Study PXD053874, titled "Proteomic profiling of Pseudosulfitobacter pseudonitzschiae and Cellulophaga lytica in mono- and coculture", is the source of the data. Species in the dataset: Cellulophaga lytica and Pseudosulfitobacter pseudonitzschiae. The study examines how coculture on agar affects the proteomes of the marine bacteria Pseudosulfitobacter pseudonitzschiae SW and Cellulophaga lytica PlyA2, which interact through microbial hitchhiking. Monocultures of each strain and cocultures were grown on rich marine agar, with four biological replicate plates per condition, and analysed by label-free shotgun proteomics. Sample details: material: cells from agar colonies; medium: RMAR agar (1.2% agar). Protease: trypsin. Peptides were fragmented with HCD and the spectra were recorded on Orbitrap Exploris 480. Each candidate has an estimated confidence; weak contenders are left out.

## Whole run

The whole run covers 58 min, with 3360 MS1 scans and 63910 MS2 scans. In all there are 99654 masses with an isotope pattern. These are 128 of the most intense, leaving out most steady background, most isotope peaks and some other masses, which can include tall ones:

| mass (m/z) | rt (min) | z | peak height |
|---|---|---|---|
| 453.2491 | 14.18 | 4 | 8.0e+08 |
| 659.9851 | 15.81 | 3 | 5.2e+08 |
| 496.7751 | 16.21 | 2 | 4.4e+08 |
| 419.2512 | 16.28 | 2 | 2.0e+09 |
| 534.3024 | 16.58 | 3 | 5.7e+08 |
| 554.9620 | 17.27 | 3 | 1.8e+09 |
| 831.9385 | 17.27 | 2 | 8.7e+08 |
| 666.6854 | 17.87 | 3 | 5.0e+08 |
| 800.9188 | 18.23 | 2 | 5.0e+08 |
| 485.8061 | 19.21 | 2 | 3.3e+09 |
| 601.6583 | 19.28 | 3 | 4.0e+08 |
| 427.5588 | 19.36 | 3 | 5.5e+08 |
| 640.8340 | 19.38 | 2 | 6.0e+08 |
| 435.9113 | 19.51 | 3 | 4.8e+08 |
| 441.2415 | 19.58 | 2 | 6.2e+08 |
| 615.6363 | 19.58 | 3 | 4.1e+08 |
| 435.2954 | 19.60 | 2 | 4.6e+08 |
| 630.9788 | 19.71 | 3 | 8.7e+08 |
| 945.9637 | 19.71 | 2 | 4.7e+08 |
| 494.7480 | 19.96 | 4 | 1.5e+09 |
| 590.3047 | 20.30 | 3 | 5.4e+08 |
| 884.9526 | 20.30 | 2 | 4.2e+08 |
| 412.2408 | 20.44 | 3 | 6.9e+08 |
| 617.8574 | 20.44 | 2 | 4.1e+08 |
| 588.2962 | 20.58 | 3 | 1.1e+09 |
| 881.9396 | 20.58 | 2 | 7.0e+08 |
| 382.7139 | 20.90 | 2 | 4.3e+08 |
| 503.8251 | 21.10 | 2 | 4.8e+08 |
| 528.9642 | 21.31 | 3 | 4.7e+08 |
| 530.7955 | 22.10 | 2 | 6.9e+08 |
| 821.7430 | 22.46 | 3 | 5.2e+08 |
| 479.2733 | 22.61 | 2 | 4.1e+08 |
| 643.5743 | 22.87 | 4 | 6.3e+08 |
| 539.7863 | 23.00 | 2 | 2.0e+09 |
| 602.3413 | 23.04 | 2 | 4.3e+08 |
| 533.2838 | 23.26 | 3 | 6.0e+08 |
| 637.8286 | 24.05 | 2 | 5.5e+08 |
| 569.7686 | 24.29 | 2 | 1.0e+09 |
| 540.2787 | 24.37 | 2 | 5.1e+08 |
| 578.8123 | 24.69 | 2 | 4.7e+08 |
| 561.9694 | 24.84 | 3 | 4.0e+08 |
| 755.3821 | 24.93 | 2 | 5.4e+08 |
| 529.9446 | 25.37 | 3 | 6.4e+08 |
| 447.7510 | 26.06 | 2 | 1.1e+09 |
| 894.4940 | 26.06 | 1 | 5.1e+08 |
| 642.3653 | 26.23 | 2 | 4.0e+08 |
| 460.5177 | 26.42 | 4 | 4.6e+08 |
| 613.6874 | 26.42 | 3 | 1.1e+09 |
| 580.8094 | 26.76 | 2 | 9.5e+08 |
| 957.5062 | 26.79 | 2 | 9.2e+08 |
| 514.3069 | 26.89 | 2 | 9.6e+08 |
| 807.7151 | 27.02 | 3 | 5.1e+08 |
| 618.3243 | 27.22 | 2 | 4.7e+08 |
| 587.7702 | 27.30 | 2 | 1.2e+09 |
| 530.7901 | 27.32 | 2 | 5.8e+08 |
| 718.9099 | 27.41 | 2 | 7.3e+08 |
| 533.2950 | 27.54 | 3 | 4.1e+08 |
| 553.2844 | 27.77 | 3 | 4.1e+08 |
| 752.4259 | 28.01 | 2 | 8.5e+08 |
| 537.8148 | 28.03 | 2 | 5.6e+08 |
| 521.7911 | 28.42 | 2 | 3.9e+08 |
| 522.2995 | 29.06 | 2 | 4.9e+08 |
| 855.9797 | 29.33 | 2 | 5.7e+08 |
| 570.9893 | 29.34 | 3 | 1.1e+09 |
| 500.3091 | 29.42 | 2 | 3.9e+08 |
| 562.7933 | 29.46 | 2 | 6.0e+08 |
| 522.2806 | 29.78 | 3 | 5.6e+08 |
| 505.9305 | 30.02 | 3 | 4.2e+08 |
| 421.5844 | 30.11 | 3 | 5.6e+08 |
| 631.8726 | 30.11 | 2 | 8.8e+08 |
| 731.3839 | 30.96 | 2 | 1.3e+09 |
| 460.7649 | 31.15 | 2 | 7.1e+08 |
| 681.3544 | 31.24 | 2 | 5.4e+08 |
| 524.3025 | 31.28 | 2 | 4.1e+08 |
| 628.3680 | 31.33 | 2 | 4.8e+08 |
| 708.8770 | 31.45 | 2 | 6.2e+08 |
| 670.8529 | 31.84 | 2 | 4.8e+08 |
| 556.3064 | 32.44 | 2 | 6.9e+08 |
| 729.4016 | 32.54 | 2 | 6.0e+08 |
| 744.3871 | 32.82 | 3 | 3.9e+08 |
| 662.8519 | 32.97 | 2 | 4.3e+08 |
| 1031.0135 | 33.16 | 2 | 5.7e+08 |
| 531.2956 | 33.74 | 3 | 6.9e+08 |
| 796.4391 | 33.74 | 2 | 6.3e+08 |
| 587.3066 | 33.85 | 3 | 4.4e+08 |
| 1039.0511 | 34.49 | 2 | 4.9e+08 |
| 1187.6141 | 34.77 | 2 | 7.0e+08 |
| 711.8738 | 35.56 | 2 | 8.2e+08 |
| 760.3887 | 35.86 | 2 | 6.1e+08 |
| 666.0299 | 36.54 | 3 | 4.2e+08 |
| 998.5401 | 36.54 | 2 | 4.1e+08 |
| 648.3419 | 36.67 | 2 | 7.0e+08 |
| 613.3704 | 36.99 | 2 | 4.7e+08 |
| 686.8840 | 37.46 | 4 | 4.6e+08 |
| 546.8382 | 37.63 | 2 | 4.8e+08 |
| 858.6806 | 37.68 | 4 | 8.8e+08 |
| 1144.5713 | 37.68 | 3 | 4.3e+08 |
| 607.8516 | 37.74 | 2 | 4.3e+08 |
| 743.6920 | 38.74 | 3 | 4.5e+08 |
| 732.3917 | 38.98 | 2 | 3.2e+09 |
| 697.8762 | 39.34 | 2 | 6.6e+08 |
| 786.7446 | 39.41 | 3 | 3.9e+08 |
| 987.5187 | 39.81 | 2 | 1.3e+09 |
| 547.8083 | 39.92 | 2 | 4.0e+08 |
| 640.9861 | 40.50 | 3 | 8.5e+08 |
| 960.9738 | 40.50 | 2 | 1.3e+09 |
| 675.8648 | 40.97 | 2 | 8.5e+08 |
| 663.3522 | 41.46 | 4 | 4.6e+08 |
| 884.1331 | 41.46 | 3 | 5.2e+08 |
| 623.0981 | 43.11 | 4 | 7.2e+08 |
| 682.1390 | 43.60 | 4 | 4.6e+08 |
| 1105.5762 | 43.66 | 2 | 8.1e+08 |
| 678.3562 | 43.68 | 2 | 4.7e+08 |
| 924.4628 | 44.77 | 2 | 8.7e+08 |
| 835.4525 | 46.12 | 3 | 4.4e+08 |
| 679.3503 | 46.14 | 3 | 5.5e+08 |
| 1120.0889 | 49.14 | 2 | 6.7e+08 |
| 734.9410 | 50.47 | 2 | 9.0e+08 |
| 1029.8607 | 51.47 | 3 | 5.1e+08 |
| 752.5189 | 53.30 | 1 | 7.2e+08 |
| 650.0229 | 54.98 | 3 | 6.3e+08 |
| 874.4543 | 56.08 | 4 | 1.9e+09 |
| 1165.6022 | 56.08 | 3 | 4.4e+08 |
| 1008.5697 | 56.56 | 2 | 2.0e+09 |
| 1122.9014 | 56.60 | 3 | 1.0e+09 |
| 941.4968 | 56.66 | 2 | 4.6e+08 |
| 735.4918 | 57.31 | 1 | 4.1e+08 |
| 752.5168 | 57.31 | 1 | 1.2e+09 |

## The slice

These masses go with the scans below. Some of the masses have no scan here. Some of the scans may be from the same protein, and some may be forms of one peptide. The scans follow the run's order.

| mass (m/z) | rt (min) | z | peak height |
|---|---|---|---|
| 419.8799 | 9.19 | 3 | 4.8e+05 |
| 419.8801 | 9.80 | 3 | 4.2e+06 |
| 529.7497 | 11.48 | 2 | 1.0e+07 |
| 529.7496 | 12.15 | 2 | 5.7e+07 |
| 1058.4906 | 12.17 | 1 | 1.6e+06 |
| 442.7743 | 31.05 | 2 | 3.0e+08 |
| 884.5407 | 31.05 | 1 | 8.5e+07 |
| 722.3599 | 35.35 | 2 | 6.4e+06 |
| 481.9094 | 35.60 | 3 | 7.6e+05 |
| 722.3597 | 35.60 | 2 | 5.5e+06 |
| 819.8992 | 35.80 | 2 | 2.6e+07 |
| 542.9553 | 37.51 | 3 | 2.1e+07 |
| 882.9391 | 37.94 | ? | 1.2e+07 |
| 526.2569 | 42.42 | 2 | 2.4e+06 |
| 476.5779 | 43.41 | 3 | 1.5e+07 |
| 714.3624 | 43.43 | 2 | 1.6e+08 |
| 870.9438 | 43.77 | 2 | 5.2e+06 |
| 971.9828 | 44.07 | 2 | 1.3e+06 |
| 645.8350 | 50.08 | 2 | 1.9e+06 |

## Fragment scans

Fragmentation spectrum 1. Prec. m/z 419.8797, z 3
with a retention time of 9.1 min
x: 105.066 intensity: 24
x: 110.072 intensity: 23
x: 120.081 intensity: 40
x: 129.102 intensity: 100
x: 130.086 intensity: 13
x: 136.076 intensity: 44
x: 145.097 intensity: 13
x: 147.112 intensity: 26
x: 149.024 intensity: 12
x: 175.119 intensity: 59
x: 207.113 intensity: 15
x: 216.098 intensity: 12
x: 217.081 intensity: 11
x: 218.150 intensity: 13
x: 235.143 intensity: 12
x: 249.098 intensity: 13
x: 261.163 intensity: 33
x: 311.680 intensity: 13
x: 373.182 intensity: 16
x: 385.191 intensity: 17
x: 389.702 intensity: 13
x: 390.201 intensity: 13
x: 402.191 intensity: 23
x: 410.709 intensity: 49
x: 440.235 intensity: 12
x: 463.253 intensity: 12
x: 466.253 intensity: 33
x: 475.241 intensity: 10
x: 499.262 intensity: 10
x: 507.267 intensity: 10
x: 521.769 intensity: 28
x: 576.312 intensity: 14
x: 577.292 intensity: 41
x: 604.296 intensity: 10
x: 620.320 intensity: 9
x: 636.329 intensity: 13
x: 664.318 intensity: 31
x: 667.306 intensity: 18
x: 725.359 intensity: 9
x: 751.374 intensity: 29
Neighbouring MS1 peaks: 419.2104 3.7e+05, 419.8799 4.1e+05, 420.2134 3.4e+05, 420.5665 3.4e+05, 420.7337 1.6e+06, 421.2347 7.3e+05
Ion assignments: 147.112 [y1 +K]; 218.150 [y2 +A]; 261.163 [y4++ +FR]; 751.374 [y6 +DD]; 440.235 [y7++ +K]; 521.769 [y8++ +Y]; 216.098 [b2 +SQ]; 129.102 [y1-H2O]; 130.086 [y1-NH3]; 120.081 [immonium F]; 136.076 [immonium Y]
Potential peptides:
- SQYKDDFRAK, 99%
Source protein: Dihydrolipoyllysine-residue succinyltransferase component of 2-oxoglutarate dehydrogenase complex (Celly_1821, F0RC10)

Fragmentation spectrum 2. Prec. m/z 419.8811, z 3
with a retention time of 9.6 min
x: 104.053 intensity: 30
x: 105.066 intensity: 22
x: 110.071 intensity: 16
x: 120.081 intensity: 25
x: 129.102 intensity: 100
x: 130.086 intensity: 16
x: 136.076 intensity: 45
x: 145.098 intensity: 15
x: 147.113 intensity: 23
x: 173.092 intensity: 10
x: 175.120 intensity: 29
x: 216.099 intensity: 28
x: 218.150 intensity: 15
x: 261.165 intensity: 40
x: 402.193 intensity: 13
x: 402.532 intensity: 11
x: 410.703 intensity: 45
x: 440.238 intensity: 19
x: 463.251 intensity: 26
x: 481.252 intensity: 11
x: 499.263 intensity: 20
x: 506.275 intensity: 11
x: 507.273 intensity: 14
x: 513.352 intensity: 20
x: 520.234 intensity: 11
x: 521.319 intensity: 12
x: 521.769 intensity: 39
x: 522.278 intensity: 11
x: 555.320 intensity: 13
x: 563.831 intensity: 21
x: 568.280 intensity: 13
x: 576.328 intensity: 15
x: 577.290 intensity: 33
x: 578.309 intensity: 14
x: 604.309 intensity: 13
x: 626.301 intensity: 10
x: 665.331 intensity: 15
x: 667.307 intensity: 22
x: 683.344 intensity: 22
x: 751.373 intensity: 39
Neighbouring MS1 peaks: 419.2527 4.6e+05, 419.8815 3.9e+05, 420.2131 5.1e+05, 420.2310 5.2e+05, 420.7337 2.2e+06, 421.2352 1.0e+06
Same precursor as scan 1. Recurring here: scan 1's b2, y1, y2, y4++, y6, y7++ and y8++.
Ion assignments: 147.113 [y1 +K]; 218.150 [y2 +A]; 521.319 [y4 +FR]; 261.165 [y4++]; 751.373 [y6 +DD]; 440.238 [y7++ +K]; 521.769 [y8++ +Y]; 216.099 [b2 +SQ]; 129.102 [y1-H2O]; 130.086 [y1-NH3]; 577.290 [y9-NH3++]; 120.081 [immonium F]; 136.076 [immonium Y]
Potential peptides:
- SQYKDDFRAK, 99%
Source protein: Dihydrolipoyllysine-residue succinyltransferase component of 2-oxoglutarate dehydrogenase complex (Celly_1821, F0RC10)

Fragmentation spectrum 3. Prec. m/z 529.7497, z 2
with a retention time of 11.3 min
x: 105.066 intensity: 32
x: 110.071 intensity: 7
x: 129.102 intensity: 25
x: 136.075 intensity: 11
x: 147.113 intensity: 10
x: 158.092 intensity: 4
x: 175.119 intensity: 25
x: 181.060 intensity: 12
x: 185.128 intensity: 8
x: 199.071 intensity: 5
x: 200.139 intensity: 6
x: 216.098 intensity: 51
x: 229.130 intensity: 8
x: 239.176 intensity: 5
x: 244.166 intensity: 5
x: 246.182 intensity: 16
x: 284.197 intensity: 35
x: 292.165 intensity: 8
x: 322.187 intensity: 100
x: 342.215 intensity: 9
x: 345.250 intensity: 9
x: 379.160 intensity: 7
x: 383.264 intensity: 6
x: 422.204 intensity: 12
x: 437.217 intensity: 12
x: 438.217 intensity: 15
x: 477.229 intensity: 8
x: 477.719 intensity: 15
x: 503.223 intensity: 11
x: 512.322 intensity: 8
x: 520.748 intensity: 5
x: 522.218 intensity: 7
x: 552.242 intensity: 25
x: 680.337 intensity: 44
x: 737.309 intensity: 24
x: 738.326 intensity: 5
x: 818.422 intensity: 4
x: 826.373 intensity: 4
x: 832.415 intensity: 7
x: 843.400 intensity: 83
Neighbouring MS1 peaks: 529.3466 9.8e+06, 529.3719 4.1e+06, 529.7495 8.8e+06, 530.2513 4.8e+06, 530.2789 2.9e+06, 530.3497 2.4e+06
Compared with scan 1, this peptide measures about 199.13 Da lighter. Recurring here: scan 1's b2. Moved by the same mass, divided by the ion's charge: scan 1's y6 to 552.242 (y4 here), y8++ to 422.204 (y6++ here).
Ion assignments: 175.119 [y1 +R]; 322.187 [y2 +F]; 437.217 [y3 +D]; 552.242 [y4 +D]; 680.337 [y5 +K]; 843.400 [y6 +Y]; 422.204 [y6++]; 216.098 [b2 +SQ]; 379.160 [b3 +Y]; 737.309 [b6 +KDD]; 158.092 [y1-NH3]; 826.373 [y6-NH3]; 477.229 [y7-H2O++]; 477.719 [y7-NH3++]; 199.071 [b2-NH3]; 520.748 [p-H2O++]; 292.165 [int. YK]; 522.218 [int. YKDD]; 136.075 [immonium Y]
Potential peptides:
- SQYKDDFR, 99%
Source protein: Dihydrolipoyllysine-residue succinyltransferase component of 2-oxoglutarate dehydrogenase complex (Celly_1821, F0RC10)

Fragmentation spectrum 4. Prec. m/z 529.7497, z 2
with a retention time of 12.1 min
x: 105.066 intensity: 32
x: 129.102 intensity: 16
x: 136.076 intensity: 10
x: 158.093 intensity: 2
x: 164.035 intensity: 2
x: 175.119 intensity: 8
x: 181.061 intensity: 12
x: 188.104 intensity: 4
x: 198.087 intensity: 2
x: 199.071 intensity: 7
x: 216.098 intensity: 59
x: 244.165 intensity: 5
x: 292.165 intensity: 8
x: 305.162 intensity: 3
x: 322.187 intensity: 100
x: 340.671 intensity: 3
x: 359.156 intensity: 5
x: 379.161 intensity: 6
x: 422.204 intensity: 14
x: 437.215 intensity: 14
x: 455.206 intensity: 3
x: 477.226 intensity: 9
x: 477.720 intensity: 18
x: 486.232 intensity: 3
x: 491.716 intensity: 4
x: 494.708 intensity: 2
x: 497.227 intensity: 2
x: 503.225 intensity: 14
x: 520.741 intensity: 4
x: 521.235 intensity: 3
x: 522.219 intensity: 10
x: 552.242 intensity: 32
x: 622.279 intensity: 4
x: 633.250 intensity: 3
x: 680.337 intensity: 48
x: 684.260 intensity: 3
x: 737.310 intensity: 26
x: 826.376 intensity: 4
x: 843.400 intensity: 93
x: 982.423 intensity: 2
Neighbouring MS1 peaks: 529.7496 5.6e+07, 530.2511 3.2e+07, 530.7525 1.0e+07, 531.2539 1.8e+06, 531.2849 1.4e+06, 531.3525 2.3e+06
Same precursor as scan 3. The peaks in common include that scan's b6, y1, y2, y3, y4, y5, y6 and y6++.
Ion assignments: 175.119 [y1 +R]; 322.187 [y2 +F]; 437.215 [y3 +D]; 552.242 [y4 +D]; 680.337 [y5 +K]; 340.671 [y5++]; 843.400 [y6 +Y]; 422.204 [y6++]; 486.232 [y7++ +Q]; 216.098 [b2 +SQ]; 379.161 [b3 +Y]; 622.279 [b5 +KD]; 737.310 [b6 +D]; 158.093 [y1-NH3]; 305.162 [y2-NH3]; 826.376 [y6-NH3]; 477.226 [y7-H2O++]; 477.720 [y7-NH3++]; 198.087 [b2-H2O]; 199.071 [b2-NH3]; 188.104 [a2]; 520.741 [p-H2O++]; 521.235 [p-NH3++]; 292.165 [int. YK]; 359.156 [int. KDD]; 522.219 [int. YKDD]; 136.076 [immonium Y]
Potential peptides:
- SQYKDDFR, 99%
Source protein: Dihydrolipoyllysine-residue succinyltransferase component of 2-oxoglutarate dehydrogenase complex (Celly_1821, F0RC10)

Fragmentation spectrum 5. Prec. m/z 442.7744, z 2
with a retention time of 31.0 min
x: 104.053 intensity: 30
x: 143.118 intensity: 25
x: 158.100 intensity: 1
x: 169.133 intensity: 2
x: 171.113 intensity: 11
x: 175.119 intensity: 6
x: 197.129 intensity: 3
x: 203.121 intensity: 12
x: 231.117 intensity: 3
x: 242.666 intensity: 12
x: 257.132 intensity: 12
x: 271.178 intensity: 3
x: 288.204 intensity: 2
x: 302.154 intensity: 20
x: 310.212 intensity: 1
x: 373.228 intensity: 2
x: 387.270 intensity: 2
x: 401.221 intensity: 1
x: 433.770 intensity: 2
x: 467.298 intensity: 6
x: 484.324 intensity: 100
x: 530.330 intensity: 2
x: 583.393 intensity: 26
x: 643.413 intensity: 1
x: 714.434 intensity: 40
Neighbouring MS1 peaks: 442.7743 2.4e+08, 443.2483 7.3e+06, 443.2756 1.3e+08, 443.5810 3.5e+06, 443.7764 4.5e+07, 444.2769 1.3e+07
Ion assignments: 175.119 [y1 +R]; 288.204 [y2 +I]; 387.270 [y3 +V]; 484.324 [y4 +P]; 242.666 [y4++]; 583.393 [y5 +V]; 714.434 [y6 +M]; 171.113 [b2 +GL]; 302.154 [b3 +M]; 401.221 [b4 +V]; 271.178 [y2-NH3]; 467.298 [y4-NH3]; 143.118 [a2]; 373.228 [a4]; 433.770 [p-H2O++]; 169.133 [int. VP-CO]; 197.129 [int. VP]; 203.121 [int. MV-CO]; 231.117 [int. MV]; 310.212 [int. PVI]; 104.053 [immonium M]
Potential peptides:
- GLMVPVIR, 99%
Source protein: Dihydrolipoyllysine-residue succinyltransferase component of 2-oxoglutarate dehydrogenase complex (Celly_1821, F0RC10)

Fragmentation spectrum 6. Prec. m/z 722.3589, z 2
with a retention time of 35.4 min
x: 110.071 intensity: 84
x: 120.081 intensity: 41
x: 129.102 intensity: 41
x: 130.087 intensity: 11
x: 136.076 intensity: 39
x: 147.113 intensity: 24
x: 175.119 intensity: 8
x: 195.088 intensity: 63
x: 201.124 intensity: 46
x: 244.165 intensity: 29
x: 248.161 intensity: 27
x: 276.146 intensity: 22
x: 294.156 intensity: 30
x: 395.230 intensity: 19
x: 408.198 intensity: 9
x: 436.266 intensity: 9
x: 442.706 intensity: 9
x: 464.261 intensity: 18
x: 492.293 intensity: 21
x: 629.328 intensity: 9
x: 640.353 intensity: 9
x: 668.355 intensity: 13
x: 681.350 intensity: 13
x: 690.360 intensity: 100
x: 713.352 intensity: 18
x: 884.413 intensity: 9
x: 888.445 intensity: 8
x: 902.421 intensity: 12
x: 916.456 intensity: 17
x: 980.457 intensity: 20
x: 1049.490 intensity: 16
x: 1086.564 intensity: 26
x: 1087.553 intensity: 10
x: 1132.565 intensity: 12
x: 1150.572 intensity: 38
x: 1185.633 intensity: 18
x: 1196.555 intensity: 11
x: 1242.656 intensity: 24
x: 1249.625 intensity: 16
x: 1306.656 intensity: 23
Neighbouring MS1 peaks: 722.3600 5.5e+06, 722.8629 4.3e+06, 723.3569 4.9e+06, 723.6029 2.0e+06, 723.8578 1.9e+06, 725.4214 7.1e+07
Ion assignments: 147.113 [y1 +K]; 248.161 [y2 +T]; 395.230 [y3 +F]; 629.328 [y5 +SF]; 980.457 [y8 +GFM(+15.99)]; 1150.572 [y10 +GL]; 1249.625 [y11 +V]; 1306.656 [y12 +G]; 195.088 [b2 +HG]; 294.156 [b3 +V]; 464.261 [b5 +GL]; 668.355 [b7 +GF]; 408.198 [b8++ +M(+15.99)]; 902.421 [b9 +S]; 1049.490 [b10 +F]; 1196.555 [b11 +F]; 129.102 [y1-H2O]; 130.087 [y1-NH3]; 916.456 [y8-CH4SO]; 1086.564 [y10-CH4SO]; 1185.633 [y11-CH4SO]; 1242.656 [y12-CH4SO]; 276.146 [b3-H2O]; 884.413 [b9-H2O]; 442.706 [b9-H2O++]; 1132.565 [b11-CH4SO]; 436.266 [a5]; 690.360 [p-CH4SO++]; 713.352 [p-H2O++]; 110.071 [immonium H]; 120.081 [immonium F]
Potential peptides:
- HGVGLGFM(+15.99)SFFTK, 99%
Source protein: Dihydrolipoyllysine-residue succinyltransferase component of 2-oxoglutarate dehydrogenase complex (Celly_1821, F0RC10)

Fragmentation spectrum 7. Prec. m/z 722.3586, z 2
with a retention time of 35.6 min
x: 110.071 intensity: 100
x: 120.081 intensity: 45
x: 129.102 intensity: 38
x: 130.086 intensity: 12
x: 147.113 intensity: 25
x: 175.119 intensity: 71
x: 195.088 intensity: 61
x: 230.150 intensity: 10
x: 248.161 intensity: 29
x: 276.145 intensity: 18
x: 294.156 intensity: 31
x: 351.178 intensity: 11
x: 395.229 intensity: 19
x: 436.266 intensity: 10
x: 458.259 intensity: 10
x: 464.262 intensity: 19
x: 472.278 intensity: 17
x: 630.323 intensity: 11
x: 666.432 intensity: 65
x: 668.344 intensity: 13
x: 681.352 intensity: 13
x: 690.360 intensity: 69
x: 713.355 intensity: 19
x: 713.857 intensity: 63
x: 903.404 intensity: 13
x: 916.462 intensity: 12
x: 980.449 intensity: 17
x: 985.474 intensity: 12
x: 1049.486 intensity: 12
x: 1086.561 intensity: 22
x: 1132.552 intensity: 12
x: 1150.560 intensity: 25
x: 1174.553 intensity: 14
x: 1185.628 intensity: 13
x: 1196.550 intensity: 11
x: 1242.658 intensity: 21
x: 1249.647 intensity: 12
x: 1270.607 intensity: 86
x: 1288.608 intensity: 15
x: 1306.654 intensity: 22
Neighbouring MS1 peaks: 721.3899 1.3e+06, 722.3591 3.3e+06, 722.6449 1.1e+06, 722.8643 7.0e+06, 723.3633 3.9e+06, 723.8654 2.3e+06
The same precursor as scan 6 and at about the same time. Shared peaks include scan 6's b10, b11, y1, y2, y3, y8, y10 and y12.
Ion assignments: 147.113 [y1 +K]; 248.161 [y2 +T]; 395.229 [y3 +F]; 980.449 [y8]; 1150.560 [y10 +GL]; 1306.654 [y12 +GV]; 195.088 [b2 +HG]; 294.156 [b3 +V]; 351.178 [b4 +G]; 464.262 [b5 +L]; 1049.486 [b10]; 1196.550 [b11 +F]; 129.102 [y1-H2O]; 130.086 [y1-NH3]; 230.150 [y2-H2O]; 916.462 [y8-CH4SO]; 1086.561 [y10-CH4SO]; 1132.552 [y10-H2O]; 1185.628 [y11-CH4SO]; 1242.658 [y12-CH4SO]; 276.145 [b3-H2O]; 436.266 [a5]; 690.360 [p-CH4SO++]; 713.355 [p-H2O++]; 110.071 [immonium H]; 120.081 [immonium F]
Potential peptides:
- HGVGLGFM(+15.99)SFFTK, 99%
Source protein: Dihydrolipoyllysine-residue succinyltransferase component of 2-oxoglutarate dehydrogenase complex (Celly_1821, F0RC10)

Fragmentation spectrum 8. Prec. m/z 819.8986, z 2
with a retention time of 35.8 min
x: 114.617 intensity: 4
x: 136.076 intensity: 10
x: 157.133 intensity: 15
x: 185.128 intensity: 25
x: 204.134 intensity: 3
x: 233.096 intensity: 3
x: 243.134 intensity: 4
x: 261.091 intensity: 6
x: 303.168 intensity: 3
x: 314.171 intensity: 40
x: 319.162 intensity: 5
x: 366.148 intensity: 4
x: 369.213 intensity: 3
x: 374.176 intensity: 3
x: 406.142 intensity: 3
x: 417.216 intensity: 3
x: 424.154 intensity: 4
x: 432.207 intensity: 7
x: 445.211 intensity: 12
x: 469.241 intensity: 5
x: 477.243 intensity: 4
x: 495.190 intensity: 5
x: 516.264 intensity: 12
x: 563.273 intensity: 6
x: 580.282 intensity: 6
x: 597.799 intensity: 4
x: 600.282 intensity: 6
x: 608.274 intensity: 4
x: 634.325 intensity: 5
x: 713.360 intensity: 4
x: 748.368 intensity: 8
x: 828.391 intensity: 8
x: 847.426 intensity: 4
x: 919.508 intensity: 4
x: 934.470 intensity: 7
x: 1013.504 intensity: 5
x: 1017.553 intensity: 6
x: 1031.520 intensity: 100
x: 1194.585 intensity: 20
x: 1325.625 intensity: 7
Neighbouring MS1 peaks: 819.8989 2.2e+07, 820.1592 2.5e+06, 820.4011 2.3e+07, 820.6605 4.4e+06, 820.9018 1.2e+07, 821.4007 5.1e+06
Ion assignments: 204.134 [y2 +GK]; 319.162 [y3 +D]; 634.325 [y6 +AMI]; 748.368 [y7 +N]; 847.426 [y8 +V]; 934.470 [y9 +S]; 1031.520 [y10 +P]; 516.264 [y10++]; 1194.585 [y11 +Y]; 597.799 [y11++]; 1325.625 [y12 +M]; 185.128 [b2 +AL]; 314.171 [b3 +E]; 445.211 [b4 +M]; 608.274 [b5 +Y]; 1013.504 [y10-H2O]; 157.133 [a2]; 417.216 [a4]; 580.282 [a5]; 233.096 [int. EM-CO]; 243.134 [int. LE]; 261.091 [int. EM]; 374.176 [int. LEM]; 406.142 [int. EMY-H2O]; 424.154 [int. EMY]; 469.241 [int. PSVNA]; 600.282 [int. PSVNAM]; 136.076 [immonium Y]
Potential peptides:
- ALEMYPSVNAMIDGK, 99%
Source protein: Dihydrolipoyllysine-residue succinyltransferase component of 2-oxoglutarate dehydrogenase complex (Celly_1821, F0RC10)

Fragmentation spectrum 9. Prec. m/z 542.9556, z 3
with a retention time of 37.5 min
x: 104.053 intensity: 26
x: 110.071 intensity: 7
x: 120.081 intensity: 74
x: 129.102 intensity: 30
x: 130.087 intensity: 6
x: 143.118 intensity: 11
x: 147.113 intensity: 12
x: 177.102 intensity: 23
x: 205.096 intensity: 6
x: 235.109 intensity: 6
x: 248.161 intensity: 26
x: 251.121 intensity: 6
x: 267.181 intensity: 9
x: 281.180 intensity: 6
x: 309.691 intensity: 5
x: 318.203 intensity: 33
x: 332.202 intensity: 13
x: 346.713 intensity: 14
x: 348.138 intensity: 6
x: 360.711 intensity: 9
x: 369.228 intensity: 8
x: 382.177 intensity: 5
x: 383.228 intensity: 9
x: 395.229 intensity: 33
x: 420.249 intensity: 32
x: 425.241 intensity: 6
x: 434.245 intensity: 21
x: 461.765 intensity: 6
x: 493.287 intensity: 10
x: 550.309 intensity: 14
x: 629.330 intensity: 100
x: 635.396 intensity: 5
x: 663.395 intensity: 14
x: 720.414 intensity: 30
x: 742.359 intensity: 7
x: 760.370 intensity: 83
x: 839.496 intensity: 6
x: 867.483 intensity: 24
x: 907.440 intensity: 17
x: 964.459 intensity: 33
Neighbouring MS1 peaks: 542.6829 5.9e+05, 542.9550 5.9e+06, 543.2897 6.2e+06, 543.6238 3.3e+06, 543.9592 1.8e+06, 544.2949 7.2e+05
Compared with scan 6, the neutral mass is about 183.14 Da heavier. Shared peaks include scan 6's y1, y2, y3 and y5.
Ion assignments: 147.113 [y1 +K]; 248.161 [y2 +T]; 395.229 [y3 +F]; 629.330 [y5 +SF]; 760.370 [y6 +M]; 907.440 [y7 +F]; 964.459 [y8 +G]; 493.287 [b5]; 550.309 [b6 +G]; 663.395 [b7 +L]; 332.202 [b7++]; 720.414 [b8 +G]; 360.711 [b8++]; 867.483 [b9 +F]; 434.245 [b9++]; 129.102 [y1-H2O]; 130.087 [y1-NH3]; 742.359 [y6-H2O]; 425.241 [b9-H2O++]; 635.396 [a7]; 177.102 [int. GF-CO]; 205.096 [int. GF]; 235.109 [int. SF]; 382.177 [int. SFF]; 104.053 [immonium M]; 110.071 [immonium H]; 120.081 [immonium F]
Potential peptides:
- AKHGVGLGFMSFFTK, 99%
Source protein: Dihydrolipoyllysine-residue succinyltransferase component of 2-oxoglutarate dehydrogenase complex (Celly_1821, F0RC10)

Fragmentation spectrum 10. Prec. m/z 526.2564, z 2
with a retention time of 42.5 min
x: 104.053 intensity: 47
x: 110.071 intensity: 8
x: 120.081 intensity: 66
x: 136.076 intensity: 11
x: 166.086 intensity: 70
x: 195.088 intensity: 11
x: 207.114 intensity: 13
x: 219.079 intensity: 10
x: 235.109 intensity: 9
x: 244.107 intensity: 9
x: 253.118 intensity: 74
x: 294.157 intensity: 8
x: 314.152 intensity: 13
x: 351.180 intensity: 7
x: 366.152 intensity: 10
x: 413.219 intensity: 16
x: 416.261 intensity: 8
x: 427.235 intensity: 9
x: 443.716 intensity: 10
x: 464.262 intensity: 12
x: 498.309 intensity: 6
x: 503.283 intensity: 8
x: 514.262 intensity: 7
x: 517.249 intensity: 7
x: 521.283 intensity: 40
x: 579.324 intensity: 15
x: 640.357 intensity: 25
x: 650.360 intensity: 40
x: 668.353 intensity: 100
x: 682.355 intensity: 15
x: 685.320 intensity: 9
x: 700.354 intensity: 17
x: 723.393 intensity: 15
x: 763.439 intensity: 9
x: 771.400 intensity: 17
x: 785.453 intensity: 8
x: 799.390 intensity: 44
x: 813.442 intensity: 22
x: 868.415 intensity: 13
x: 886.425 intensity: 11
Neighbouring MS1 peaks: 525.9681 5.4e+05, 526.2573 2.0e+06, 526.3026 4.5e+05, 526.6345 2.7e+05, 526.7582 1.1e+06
Compared with scan 7, this peptide measures about 392.20 Da lighter. The peaks in common include that scan's b2, b3, b4 and b5.
Ion assignments: 166.086 [y1 +F]; 253.118 [y2 +S]; 195.088 [b2 +HG]; 294.157 [b3 +V]; 351.180 [b4 +G]; 464.262 [b5 +L]; 521.283 [b6 +G]; 668.353 [b7 +F]; 799.390 [b8 +M]; 886.425 [b9 +S]; 443.716 [b9++]; 235.109 [y2-H2O]; 366.152 [y3-H2O]; 868.415 [b9-H2O]; 640.357 [a7]; 771.400 [a8]; 517.249 [p-H2O++]; 219.079 [int. MS]; 104.053 [immonium M]; 110.071 [immonium H]; 120.081 [immonium F]
Potential peptides:
- HGVGLGFMSF, 99%
Source protein: Dihydrolipoyllysine-residue succinyltransferase component of 2-oxoglutarate dehydrogenase complex (Celly_1821, F0RC10)

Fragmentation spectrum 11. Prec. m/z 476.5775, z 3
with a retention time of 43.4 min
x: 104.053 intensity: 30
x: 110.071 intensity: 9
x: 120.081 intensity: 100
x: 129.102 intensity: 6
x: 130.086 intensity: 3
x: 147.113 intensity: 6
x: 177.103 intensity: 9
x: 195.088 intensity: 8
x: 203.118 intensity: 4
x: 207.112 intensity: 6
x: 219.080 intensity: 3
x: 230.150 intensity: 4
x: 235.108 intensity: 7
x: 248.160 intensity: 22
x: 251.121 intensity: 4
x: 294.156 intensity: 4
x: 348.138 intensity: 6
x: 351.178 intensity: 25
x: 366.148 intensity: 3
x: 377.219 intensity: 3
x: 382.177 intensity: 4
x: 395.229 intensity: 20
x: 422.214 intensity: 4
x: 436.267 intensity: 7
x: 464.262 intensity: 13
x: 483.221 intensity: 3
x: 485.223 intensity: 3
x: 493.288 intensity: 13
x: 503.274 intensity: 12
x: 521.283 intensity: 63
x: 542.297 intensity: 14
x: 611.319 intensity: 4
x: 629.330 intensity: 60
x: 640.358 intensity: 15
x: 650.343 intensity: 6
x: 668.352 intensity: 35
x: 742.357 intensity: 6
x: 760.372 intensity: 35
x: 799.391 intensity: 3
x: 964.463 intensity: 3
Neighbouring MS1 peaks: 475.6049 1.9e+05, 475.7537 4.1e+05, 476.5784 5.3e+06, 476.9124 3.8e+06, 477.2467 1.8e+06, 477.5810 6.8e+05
Relative to scan 7, the neutral mass is about 15.99 Da lighter. The peaks in common include that scan's b2, b3, b4, b5, y1, y2 and y3. Moved by the same mass: scan 7's y8 to 964.463.
Ion assignments: 147.113 [y1 +K]; 248.160 [y2 +T]; 395.229 [y3 +F]; 542.297 [y4 +F]; 629.330 [y5 +S]; 760.372 [y6 +M]; 964.463 [y8 +GF]; 195.088 [b2 +HG]; 294.156 [b3 +V]; 351.178 [b4 +G]; 464.262 [b5 +L]; 521.283 [b6 +G]; 668.352 [b7 +F]; 799.391 [b8 +M]; 129.102 [y1-H2O]; 130.086 [y1-NH3]; 230.150 [y2-H2O]; 377.219 [y3-H2O]; 611.319 [y5-H2O]; 742.357 [y6-H2O]; 503.274 [b6-H2O]; 650.343 [b7-H2O]; 436.267 [a5]; 493.288 [a6]; 640.358 [a7]; 207.112 [int. SF-CO]; 219.080 [int. MS]; 235.108 [int. SF]; 348.138 [int. FMS-H2O]; 366.148 [int. FMS]; 382.177 [int. SFF]; 483.221 [int. SFFT]; 104.053 [immonium M]; 110.071 [immonium H]; 120.081 [immonium F]
Potential peptides:
- HGVGLGFMSFFTK, 99%
Source protein: Dihydrolipoyllysine-residue succinyltransferase component of 2-oxoglutarate dehydrogenase complex (Celly_1821, F0RC10)

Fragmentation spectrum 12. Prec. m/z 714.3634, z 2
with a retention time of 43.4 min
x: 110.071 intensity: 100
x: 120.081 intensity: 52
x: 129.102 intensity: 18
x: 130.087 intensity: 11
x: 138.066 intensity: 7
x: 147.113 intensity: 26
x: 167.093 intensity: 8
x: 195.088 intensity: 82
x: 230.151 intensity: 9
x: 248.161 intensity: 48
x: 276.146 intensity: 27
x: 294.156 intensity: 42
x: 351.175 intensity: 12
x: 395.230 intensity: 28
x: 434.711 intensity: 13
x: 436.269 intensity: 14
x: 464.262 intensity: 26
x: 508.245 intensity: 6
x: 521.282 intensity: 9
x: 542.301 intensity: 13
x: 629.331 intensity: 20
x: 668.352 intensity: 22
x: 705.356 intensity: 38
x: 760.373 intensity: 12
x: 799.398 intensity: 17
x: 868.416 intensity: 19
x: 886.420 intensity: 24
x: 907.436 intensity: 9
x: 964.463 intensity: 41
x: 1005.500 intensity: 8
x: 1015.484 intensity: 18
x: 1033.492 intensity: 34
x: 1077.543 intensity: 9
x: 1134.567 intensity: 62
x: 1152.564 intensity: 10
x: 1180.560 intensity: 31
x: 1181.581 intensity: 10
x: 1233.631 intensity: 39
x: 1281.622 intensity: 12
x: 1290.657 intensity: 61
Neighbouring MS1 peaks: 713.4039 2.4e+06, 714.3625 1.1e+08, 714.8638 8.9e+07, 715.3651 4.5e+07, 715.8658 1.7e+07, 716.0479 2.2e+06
Same neutral mass as scan 11, at another charge and at about the same time. Recurring here: scan 11's b8, y1, y2, y3, y4, y5, y6 and y8.
Ion assignments: 147.113 [y1 +K]; 248.161 [y2 +T]; 395.230 [y3 +F]; 542.301 [y4 +F]; 629.331 [y5 +S]; 760.373 [y6 +M]; 907.436 [y7 +F]; 964.463 [y8 +G]; 1077.543 [y9 +L]; 1134.567 [y10 +G]; 1233.631 [y11 +V]; 1290.657 [y12 +G]; 195.088 [b2 +HG]; 294.156 [b3 +V]; 351.175 [b4 +G]; 464.262 [b5 +L]; 521.282 [b6 +G]; 668.352 [b7 +F]; 799.398 [b8 +M]; 886.420 [b9 +S]; 1033.492 [b10 +F]; 1180.560 [b11 +F]; 1281.622 [b12 +T]; 129.102 [y1-H2O]; 130.087 [y1-NH3]; 230.151 [y2-H2O]; 276.146 [b3-H2O]; 868.416 [b9-H2O]; 434.711 [b9-H2O++]; 1015.484 [b10-H2O]; 508.245 [b10-H2O++]; 167.093 [a2]; 436.269 [a5]; 1005.500 [a10]; 1152.564 [a11]; 705.356 [p-H2O++]; 110.071 [immonium H]; 120.081 [immonium F]
Potential peptides:
- HGVGLGFMSFFTK, 99%
Source protein: Dihydrolipoyllysine-residue succinyltransferase component of 2-oxoglutarate dehydrogenase complex (Celly_1821, F0RC10)

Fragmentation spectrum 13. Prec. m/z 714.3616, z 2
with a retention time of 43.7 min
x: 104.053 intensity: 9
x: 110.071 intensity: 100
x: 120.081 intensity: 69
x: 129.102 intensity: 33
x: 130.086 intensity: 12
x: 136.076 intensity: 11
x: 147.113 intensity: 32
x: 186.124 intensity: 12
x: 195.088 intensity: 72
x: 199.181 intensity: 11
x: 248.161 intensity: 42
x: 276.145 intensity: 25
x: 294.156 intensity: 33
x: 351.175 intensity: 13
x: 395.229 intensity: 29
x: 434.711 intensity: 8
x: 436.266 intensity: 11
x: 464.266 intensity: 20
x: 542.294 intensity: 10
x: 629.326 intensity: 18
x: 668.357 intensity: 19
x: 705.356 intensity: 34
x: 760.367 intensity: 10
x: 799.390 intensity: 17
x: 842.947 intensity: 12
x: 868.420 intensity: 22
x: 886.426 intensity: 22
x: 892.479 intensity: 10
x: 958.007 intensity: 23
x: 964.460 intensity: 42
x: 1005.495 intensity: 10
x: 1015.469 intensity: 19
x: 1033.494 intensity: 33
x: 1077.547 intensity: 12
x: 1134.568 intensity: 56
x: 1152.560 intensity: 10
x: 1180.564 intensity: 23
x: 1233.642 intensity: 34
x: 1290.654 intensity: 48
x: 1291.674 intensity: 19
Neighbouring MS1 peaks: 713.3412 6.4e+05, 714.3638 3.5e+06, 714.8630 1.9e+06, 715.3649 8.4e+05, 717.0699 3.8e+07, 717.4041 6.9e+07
Same neutral mass as scan 11, at another charge and at about the same time. Recurring here: scan 11's b8, y1, y2, y3, y4, y5, y6 and y8.
Ion assignments: 147.113 [y1 +K]; 248.161 [y2 +T]; 395.229 [y3 +F]; 542.294 [y4 +F]; 629.326 [y5 +S]; 760.367 [y6 +M]; 964.460 [y8 +GF]; 1077.547 [y9 +L]; 1134.568 [y10 +G]; 1233.642 [y11 +V]; 1290.654 [y12 +G]; 195.088 [b2 +HG]; 294.156 [b3 +V]; 351.175 [b4 +G]; 464.266 [b5 +L]; 668.357 [b7 +GF]; 799.390 [b8 +M]; 886.426 [b9 +S]; 1033.494 [b10 +F]; 1180.564 [b11 +F]; 129.102 [y1-H2O]; 130.086 [y1-NH3]; 276.145 [b3-H2O]; 868.420 [b9-H2O]; 434.711 [b9-H2O++]; 436.266 [a5]; 1005.495 [a10]; 1152.560 [a11]; 705.356 [p-H2O++]; 104.053 [immonium M]; 110.071 [immonium H]; 120.081 [immonium F]
Potential peptides:
- HGVGLGFMSFFTK, 99%
Source protein: Dihydrolipoyllysine-residue succinyltransferase component of 2-oxoglutarate dehydrogenase complex (Celly_1821, F0RC10)

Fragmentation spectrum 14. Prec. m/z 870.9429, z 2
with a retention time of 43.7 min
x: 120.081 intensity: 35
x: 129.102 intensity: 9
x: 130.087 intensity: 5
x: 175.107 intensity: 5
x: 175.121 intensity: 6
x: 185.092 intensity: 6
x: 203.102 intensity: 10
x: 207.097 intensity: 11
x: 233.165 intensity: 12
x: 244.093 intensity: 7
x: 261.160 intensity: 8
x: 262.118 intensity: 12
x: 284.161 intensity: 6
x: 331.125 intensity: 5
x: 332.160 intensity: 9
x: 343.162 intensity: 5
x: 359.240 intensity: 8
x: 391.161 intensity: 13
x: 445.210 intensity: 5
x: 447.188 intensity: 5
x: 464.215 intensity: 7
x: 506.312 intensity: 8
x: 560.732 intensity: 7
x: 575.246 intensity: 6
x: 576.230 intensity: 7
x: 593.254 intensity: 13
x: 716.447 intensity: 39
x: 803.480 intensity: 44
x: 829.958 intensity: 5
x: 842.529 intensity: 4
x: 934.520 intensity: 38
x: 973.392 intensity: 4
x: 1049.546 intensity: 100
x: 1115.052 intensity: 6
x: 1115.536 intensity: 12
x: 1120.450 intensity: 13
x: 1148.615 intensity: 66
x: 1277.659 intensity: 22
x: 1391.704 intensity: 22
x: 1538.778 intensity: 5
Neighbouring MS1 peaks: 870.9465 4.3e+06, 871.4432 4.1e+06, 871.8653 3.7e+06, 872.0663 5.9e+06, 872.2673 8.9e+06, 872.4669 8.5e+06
Ion assignments: 175.121 [y1 +R]; 359.240 [y3 +AL]; 506.312 [y4 +F]; 716.447 [y6 +PI]; 803.480 [y7 +S]; 934.520 [y8 +M]; 1049.546 [y9 +D]; 1148.615 [y10 +V]; 1277.659 [y11 +E]; 1391.704 [y12 +N]; 1538.778 [y13 +F]; 203.102 [b2 +TT]; 464.215 [b4 +FN]; 593.254 [b5 +E]; 185.092 [b2-H2O]; 332.160 [b3-H2O]; 447.188 [b4-NH3]; 575.246 [b5-H2O]; 576.230 [b5-NH3]; 175.107 [a2]; 233.165 [int. IF-CO]; 244.093 [int. NE]; 261.160 [int. IF]; 262.118 [int. FN]; 343.162 [int. NEV]; 391.161 [int. FNE]; 120.081 [immonium F]
Potential peptides:
- TTFNEVDMSPIFALR, 90%
Source protein: Dihydrolipoyllysine-residue succinyltransferase component of 2-oxoglutarate dehydrogenase complex (Celly_1821, F0RC10)

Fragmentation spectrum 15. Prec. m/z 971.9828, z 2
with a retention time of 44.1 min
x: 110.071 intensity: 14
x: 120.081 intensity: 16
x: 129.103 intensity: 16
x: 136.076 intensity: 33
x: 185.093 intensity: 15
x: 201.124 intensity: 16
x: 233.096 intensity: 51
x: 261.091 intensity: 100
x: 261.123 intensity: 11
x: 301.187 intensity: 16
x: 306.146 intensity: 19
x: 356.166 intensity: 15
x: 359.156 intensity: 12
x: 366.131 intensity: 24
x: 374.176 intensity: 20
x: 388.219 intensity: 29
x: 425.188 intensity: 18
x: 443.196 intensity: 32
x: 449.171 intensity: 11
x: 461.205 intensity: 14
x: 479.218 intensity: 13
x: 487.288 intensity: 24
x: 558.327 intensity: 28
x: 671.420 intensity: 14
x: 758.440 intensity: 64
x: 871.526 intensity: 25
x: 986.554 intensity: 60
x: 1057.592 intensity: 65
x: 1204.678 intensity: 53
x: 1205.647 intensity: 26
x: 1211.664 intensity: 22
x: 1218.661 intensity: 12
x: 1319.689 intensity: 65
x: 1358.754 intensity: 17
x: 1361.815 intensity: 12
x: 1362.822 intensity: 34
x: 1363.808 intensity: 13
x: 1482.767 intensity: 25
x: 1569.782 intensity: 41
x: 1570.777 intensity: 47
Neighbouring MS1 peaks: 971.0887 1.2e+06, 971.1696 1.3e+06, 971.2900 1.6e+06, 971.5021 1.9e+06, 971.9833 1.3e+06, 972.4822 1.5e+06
Ion assignments: 301.187 [y3 +GPK]; 388.219 [y4 +S]; 487.288 [y5 +V]; 558.327 [y6 +A]; 758.440 [y8 +SI]; 871.526 [y9 +I]; 986.554 [y10 +D]; 1057.592 [y11 +A]; 1319.689 [y13 +DF]; 1569.782 [y15 +SY]; 261.091 [b2 +EM]; 374.176 [b3 +I]; 461.205 [b4 +S]; 129.103 [y1-H2O]; 356.166 [b3-H2O]; 443.196 [b4-H2O]; 233.096 [a2]; 201.124 [int. IS]; 366.131 [int. SYD]; 479.218 [int. ISYD]; 120.081 [immonium F]; 136.076 [immonium Y]; 1570.777 [y15 isotope]
Potential peptides:
- EMISYDFADISIAVSGPK, 99%
Source protein: Dihydrolipoyllysine-residue succinyltransferase component of 2-oxoglutarate dehydrogenase complex (Celly_1821, F0RC10)

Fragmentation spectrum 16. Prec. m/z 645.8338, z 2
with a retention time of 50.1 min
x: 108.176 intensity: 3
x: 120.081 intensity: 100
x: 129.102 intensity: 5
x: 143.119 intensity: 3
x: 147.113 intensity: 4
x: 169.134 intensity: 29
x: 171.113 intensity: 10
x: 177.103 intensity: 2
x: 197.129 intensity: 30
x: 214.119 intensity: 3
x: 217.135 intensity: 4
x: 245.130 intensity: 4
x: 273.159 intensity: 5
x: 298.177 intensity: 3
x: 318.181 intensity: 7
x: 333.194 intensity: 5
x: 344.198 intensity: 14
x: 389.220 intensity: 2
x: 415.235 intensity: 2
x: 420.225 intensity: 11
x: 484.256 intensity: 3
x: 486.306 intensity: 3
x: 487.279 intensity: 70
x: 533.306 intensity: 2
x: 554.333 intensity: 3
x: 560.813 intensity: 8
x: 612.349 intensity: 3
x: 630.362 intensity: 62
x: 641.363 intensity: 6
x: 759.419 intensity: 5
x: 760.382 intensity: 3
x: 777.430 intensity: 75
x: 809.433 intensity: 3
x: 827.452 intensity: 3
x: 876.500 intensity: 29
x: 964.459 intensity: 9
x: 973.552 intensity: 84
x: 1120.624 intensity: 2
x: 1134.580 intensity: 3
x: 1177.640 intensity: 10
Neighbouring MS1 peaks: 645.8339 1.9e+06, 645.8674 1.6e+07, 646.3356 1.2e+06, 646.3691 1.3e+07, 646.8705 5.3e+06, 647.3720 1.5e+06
Ion assignments: 147.113 [y1 +K]; 760.382 [y6]; 964.459 [y8 +GF]; 1134.580 [y10 +GL]; 214.119 [b3 +GVG]; 129.102 [a2]; 318.181 [int. LGF]; 120.081 [immonium F]
Potential peptides:
- GVGLGFMSFFTK, 45%
Source protein: Dihydrolipoyllysine-residue succinyltransferase component of 2-oxoglutarate dehydrogenase complex (Celly_1821, F0RC10), if the peptide is right

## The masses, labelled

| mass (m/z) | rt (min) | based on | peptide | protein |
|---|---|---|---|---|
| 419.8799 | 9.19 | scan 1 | SQYKDDFRAK | Dihydrolipoyllysine-residue succinyltransferase component of 2-oxoglutarate dehydrogenase complex (F0RC10) |
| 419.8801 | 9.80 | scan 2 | SQYKDDFRAK | Dihydrolipoyllysine-residue succinyltransferase component of 2-oxoglutarate dehydrogenase complex (F0RC10) |
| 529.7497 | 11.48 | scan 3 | SQYKDDFR | Dihydrolipoyllysine-residue succinyltransferase component of 2-oxoglutarate dehydrogenase complex (F0RC10) |
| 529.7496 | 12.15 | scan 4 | SQYKDDFR | Dihydrolipoyllysine-residue succinyltransferase component of 2-oxoglutarate dehydrogenase complex (F0RC10) |
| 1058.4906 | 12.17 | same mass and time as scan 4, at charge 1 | SQYKDDFR | Dihydrolipoyllysine-residue succinyltransferase component of 2-oxoglutarate dehydrogenase complex (F0RC10) |
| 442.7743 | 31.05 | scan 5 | GLMVPVIR | Dihydrolipoyllysine-residue succinyltransferase component of 2-oxoglutarate dehydrogenase complex (F0RC10) |
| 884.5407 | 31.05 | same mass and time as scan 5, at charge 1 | GLMVPVIR | Dihydrolipoyllysine-residue succinyltransferase component of 2-oxoglutarate dehydrogenase complex (F0RC10) |
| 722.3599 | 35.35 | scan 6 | HGVGLGFM(+15.99)SFFTK | Dihydrolipoyllysine-residue succinyltransferase component of 2-oxoglutarate dehydrogenase complex (F0RC10) |
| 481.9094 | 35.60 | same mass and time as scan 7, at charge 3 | HGVGLGFM(+15.99)SFFTK | Dihydrolipoyllysine-residue succinyltransferase component of 2-oxoglutarate dehydrogenase complex (F0RC10) |
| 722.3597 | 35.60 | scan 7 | HGVGLGFM(+15.99)SFFTK | Dihydrolipoyllysine-residue succinyltransferase component of 2-oxoglutarate dehydrogenase complex (F0RC10) |
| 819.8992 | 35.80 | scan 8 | ALEMYPSVNAMIDGK | Dihydrolipoyllysine-residue succinyltransferase component of 2-oxoglutarate dehydrogenase complex (F0RC10) |
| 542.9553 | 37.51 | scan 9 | AKHGVGLGFMSFFTK | Dihydrolipoyllysine-residue succinyltransferase component of 2-oxoglutarate dehydrogenase complex (F0RC10) |
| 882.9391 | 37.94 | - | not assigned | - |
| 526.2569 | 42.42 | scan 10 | HGVGLGFMSF | Dihydrolipoyllysine-residue succinyltransferase component of 2-oxoglutarate dehydrogenase complex (F0RC10) |
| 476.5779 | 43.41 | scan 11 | HGVGLGFMSFFTK | Dihydrolipoyllysine-residue succinyltransferase component of 2-oxoglutarate dehydrogenase complex (F0RC10) |
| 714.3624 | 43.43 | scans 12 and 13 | HGVGLGFMSFFTK | Dihydrolipoyllysine-residue succinyltransferase component of 2-oxoglutarate dehydrogenase complex (F0RC10) |
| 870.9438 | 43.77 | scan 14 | TTFNEVDMSPIFALR | Dihydrolipoyllysine-residue succinyltransferase component of 2-oxoglutarate dehydrogenase complex (F0RC10) |
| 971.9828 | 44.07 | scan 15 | EMISYDFADISIAVSGPK | Dihydrolipoyllysine-residue succinyltransferase component of 2-oxoglutarate dehydrogenase complex (F0RC10) |
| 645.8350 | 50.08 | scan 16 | GVGLGFMSFFTK (only a guess) | Dihydrolipoyllysine-residue succinyltransferase component of 2-oxoglutarate dehydrogenase complex (F0RC10), if the peptide is right |

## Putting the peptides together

- Scans 1, 2, 3, 4, 5, 6, 7, 8, 9, 10, 11, 12, 13, 14 and 15: 9 peptides of Dihydrolipoyllysine-residue succinyltransferase component of 2-oxoglutarate dehydrogenase complex (Celly_1821, F0RC10). These scans cover residues 196-233 and 238-278 of its 406 residues. Scan 16 may belong here too.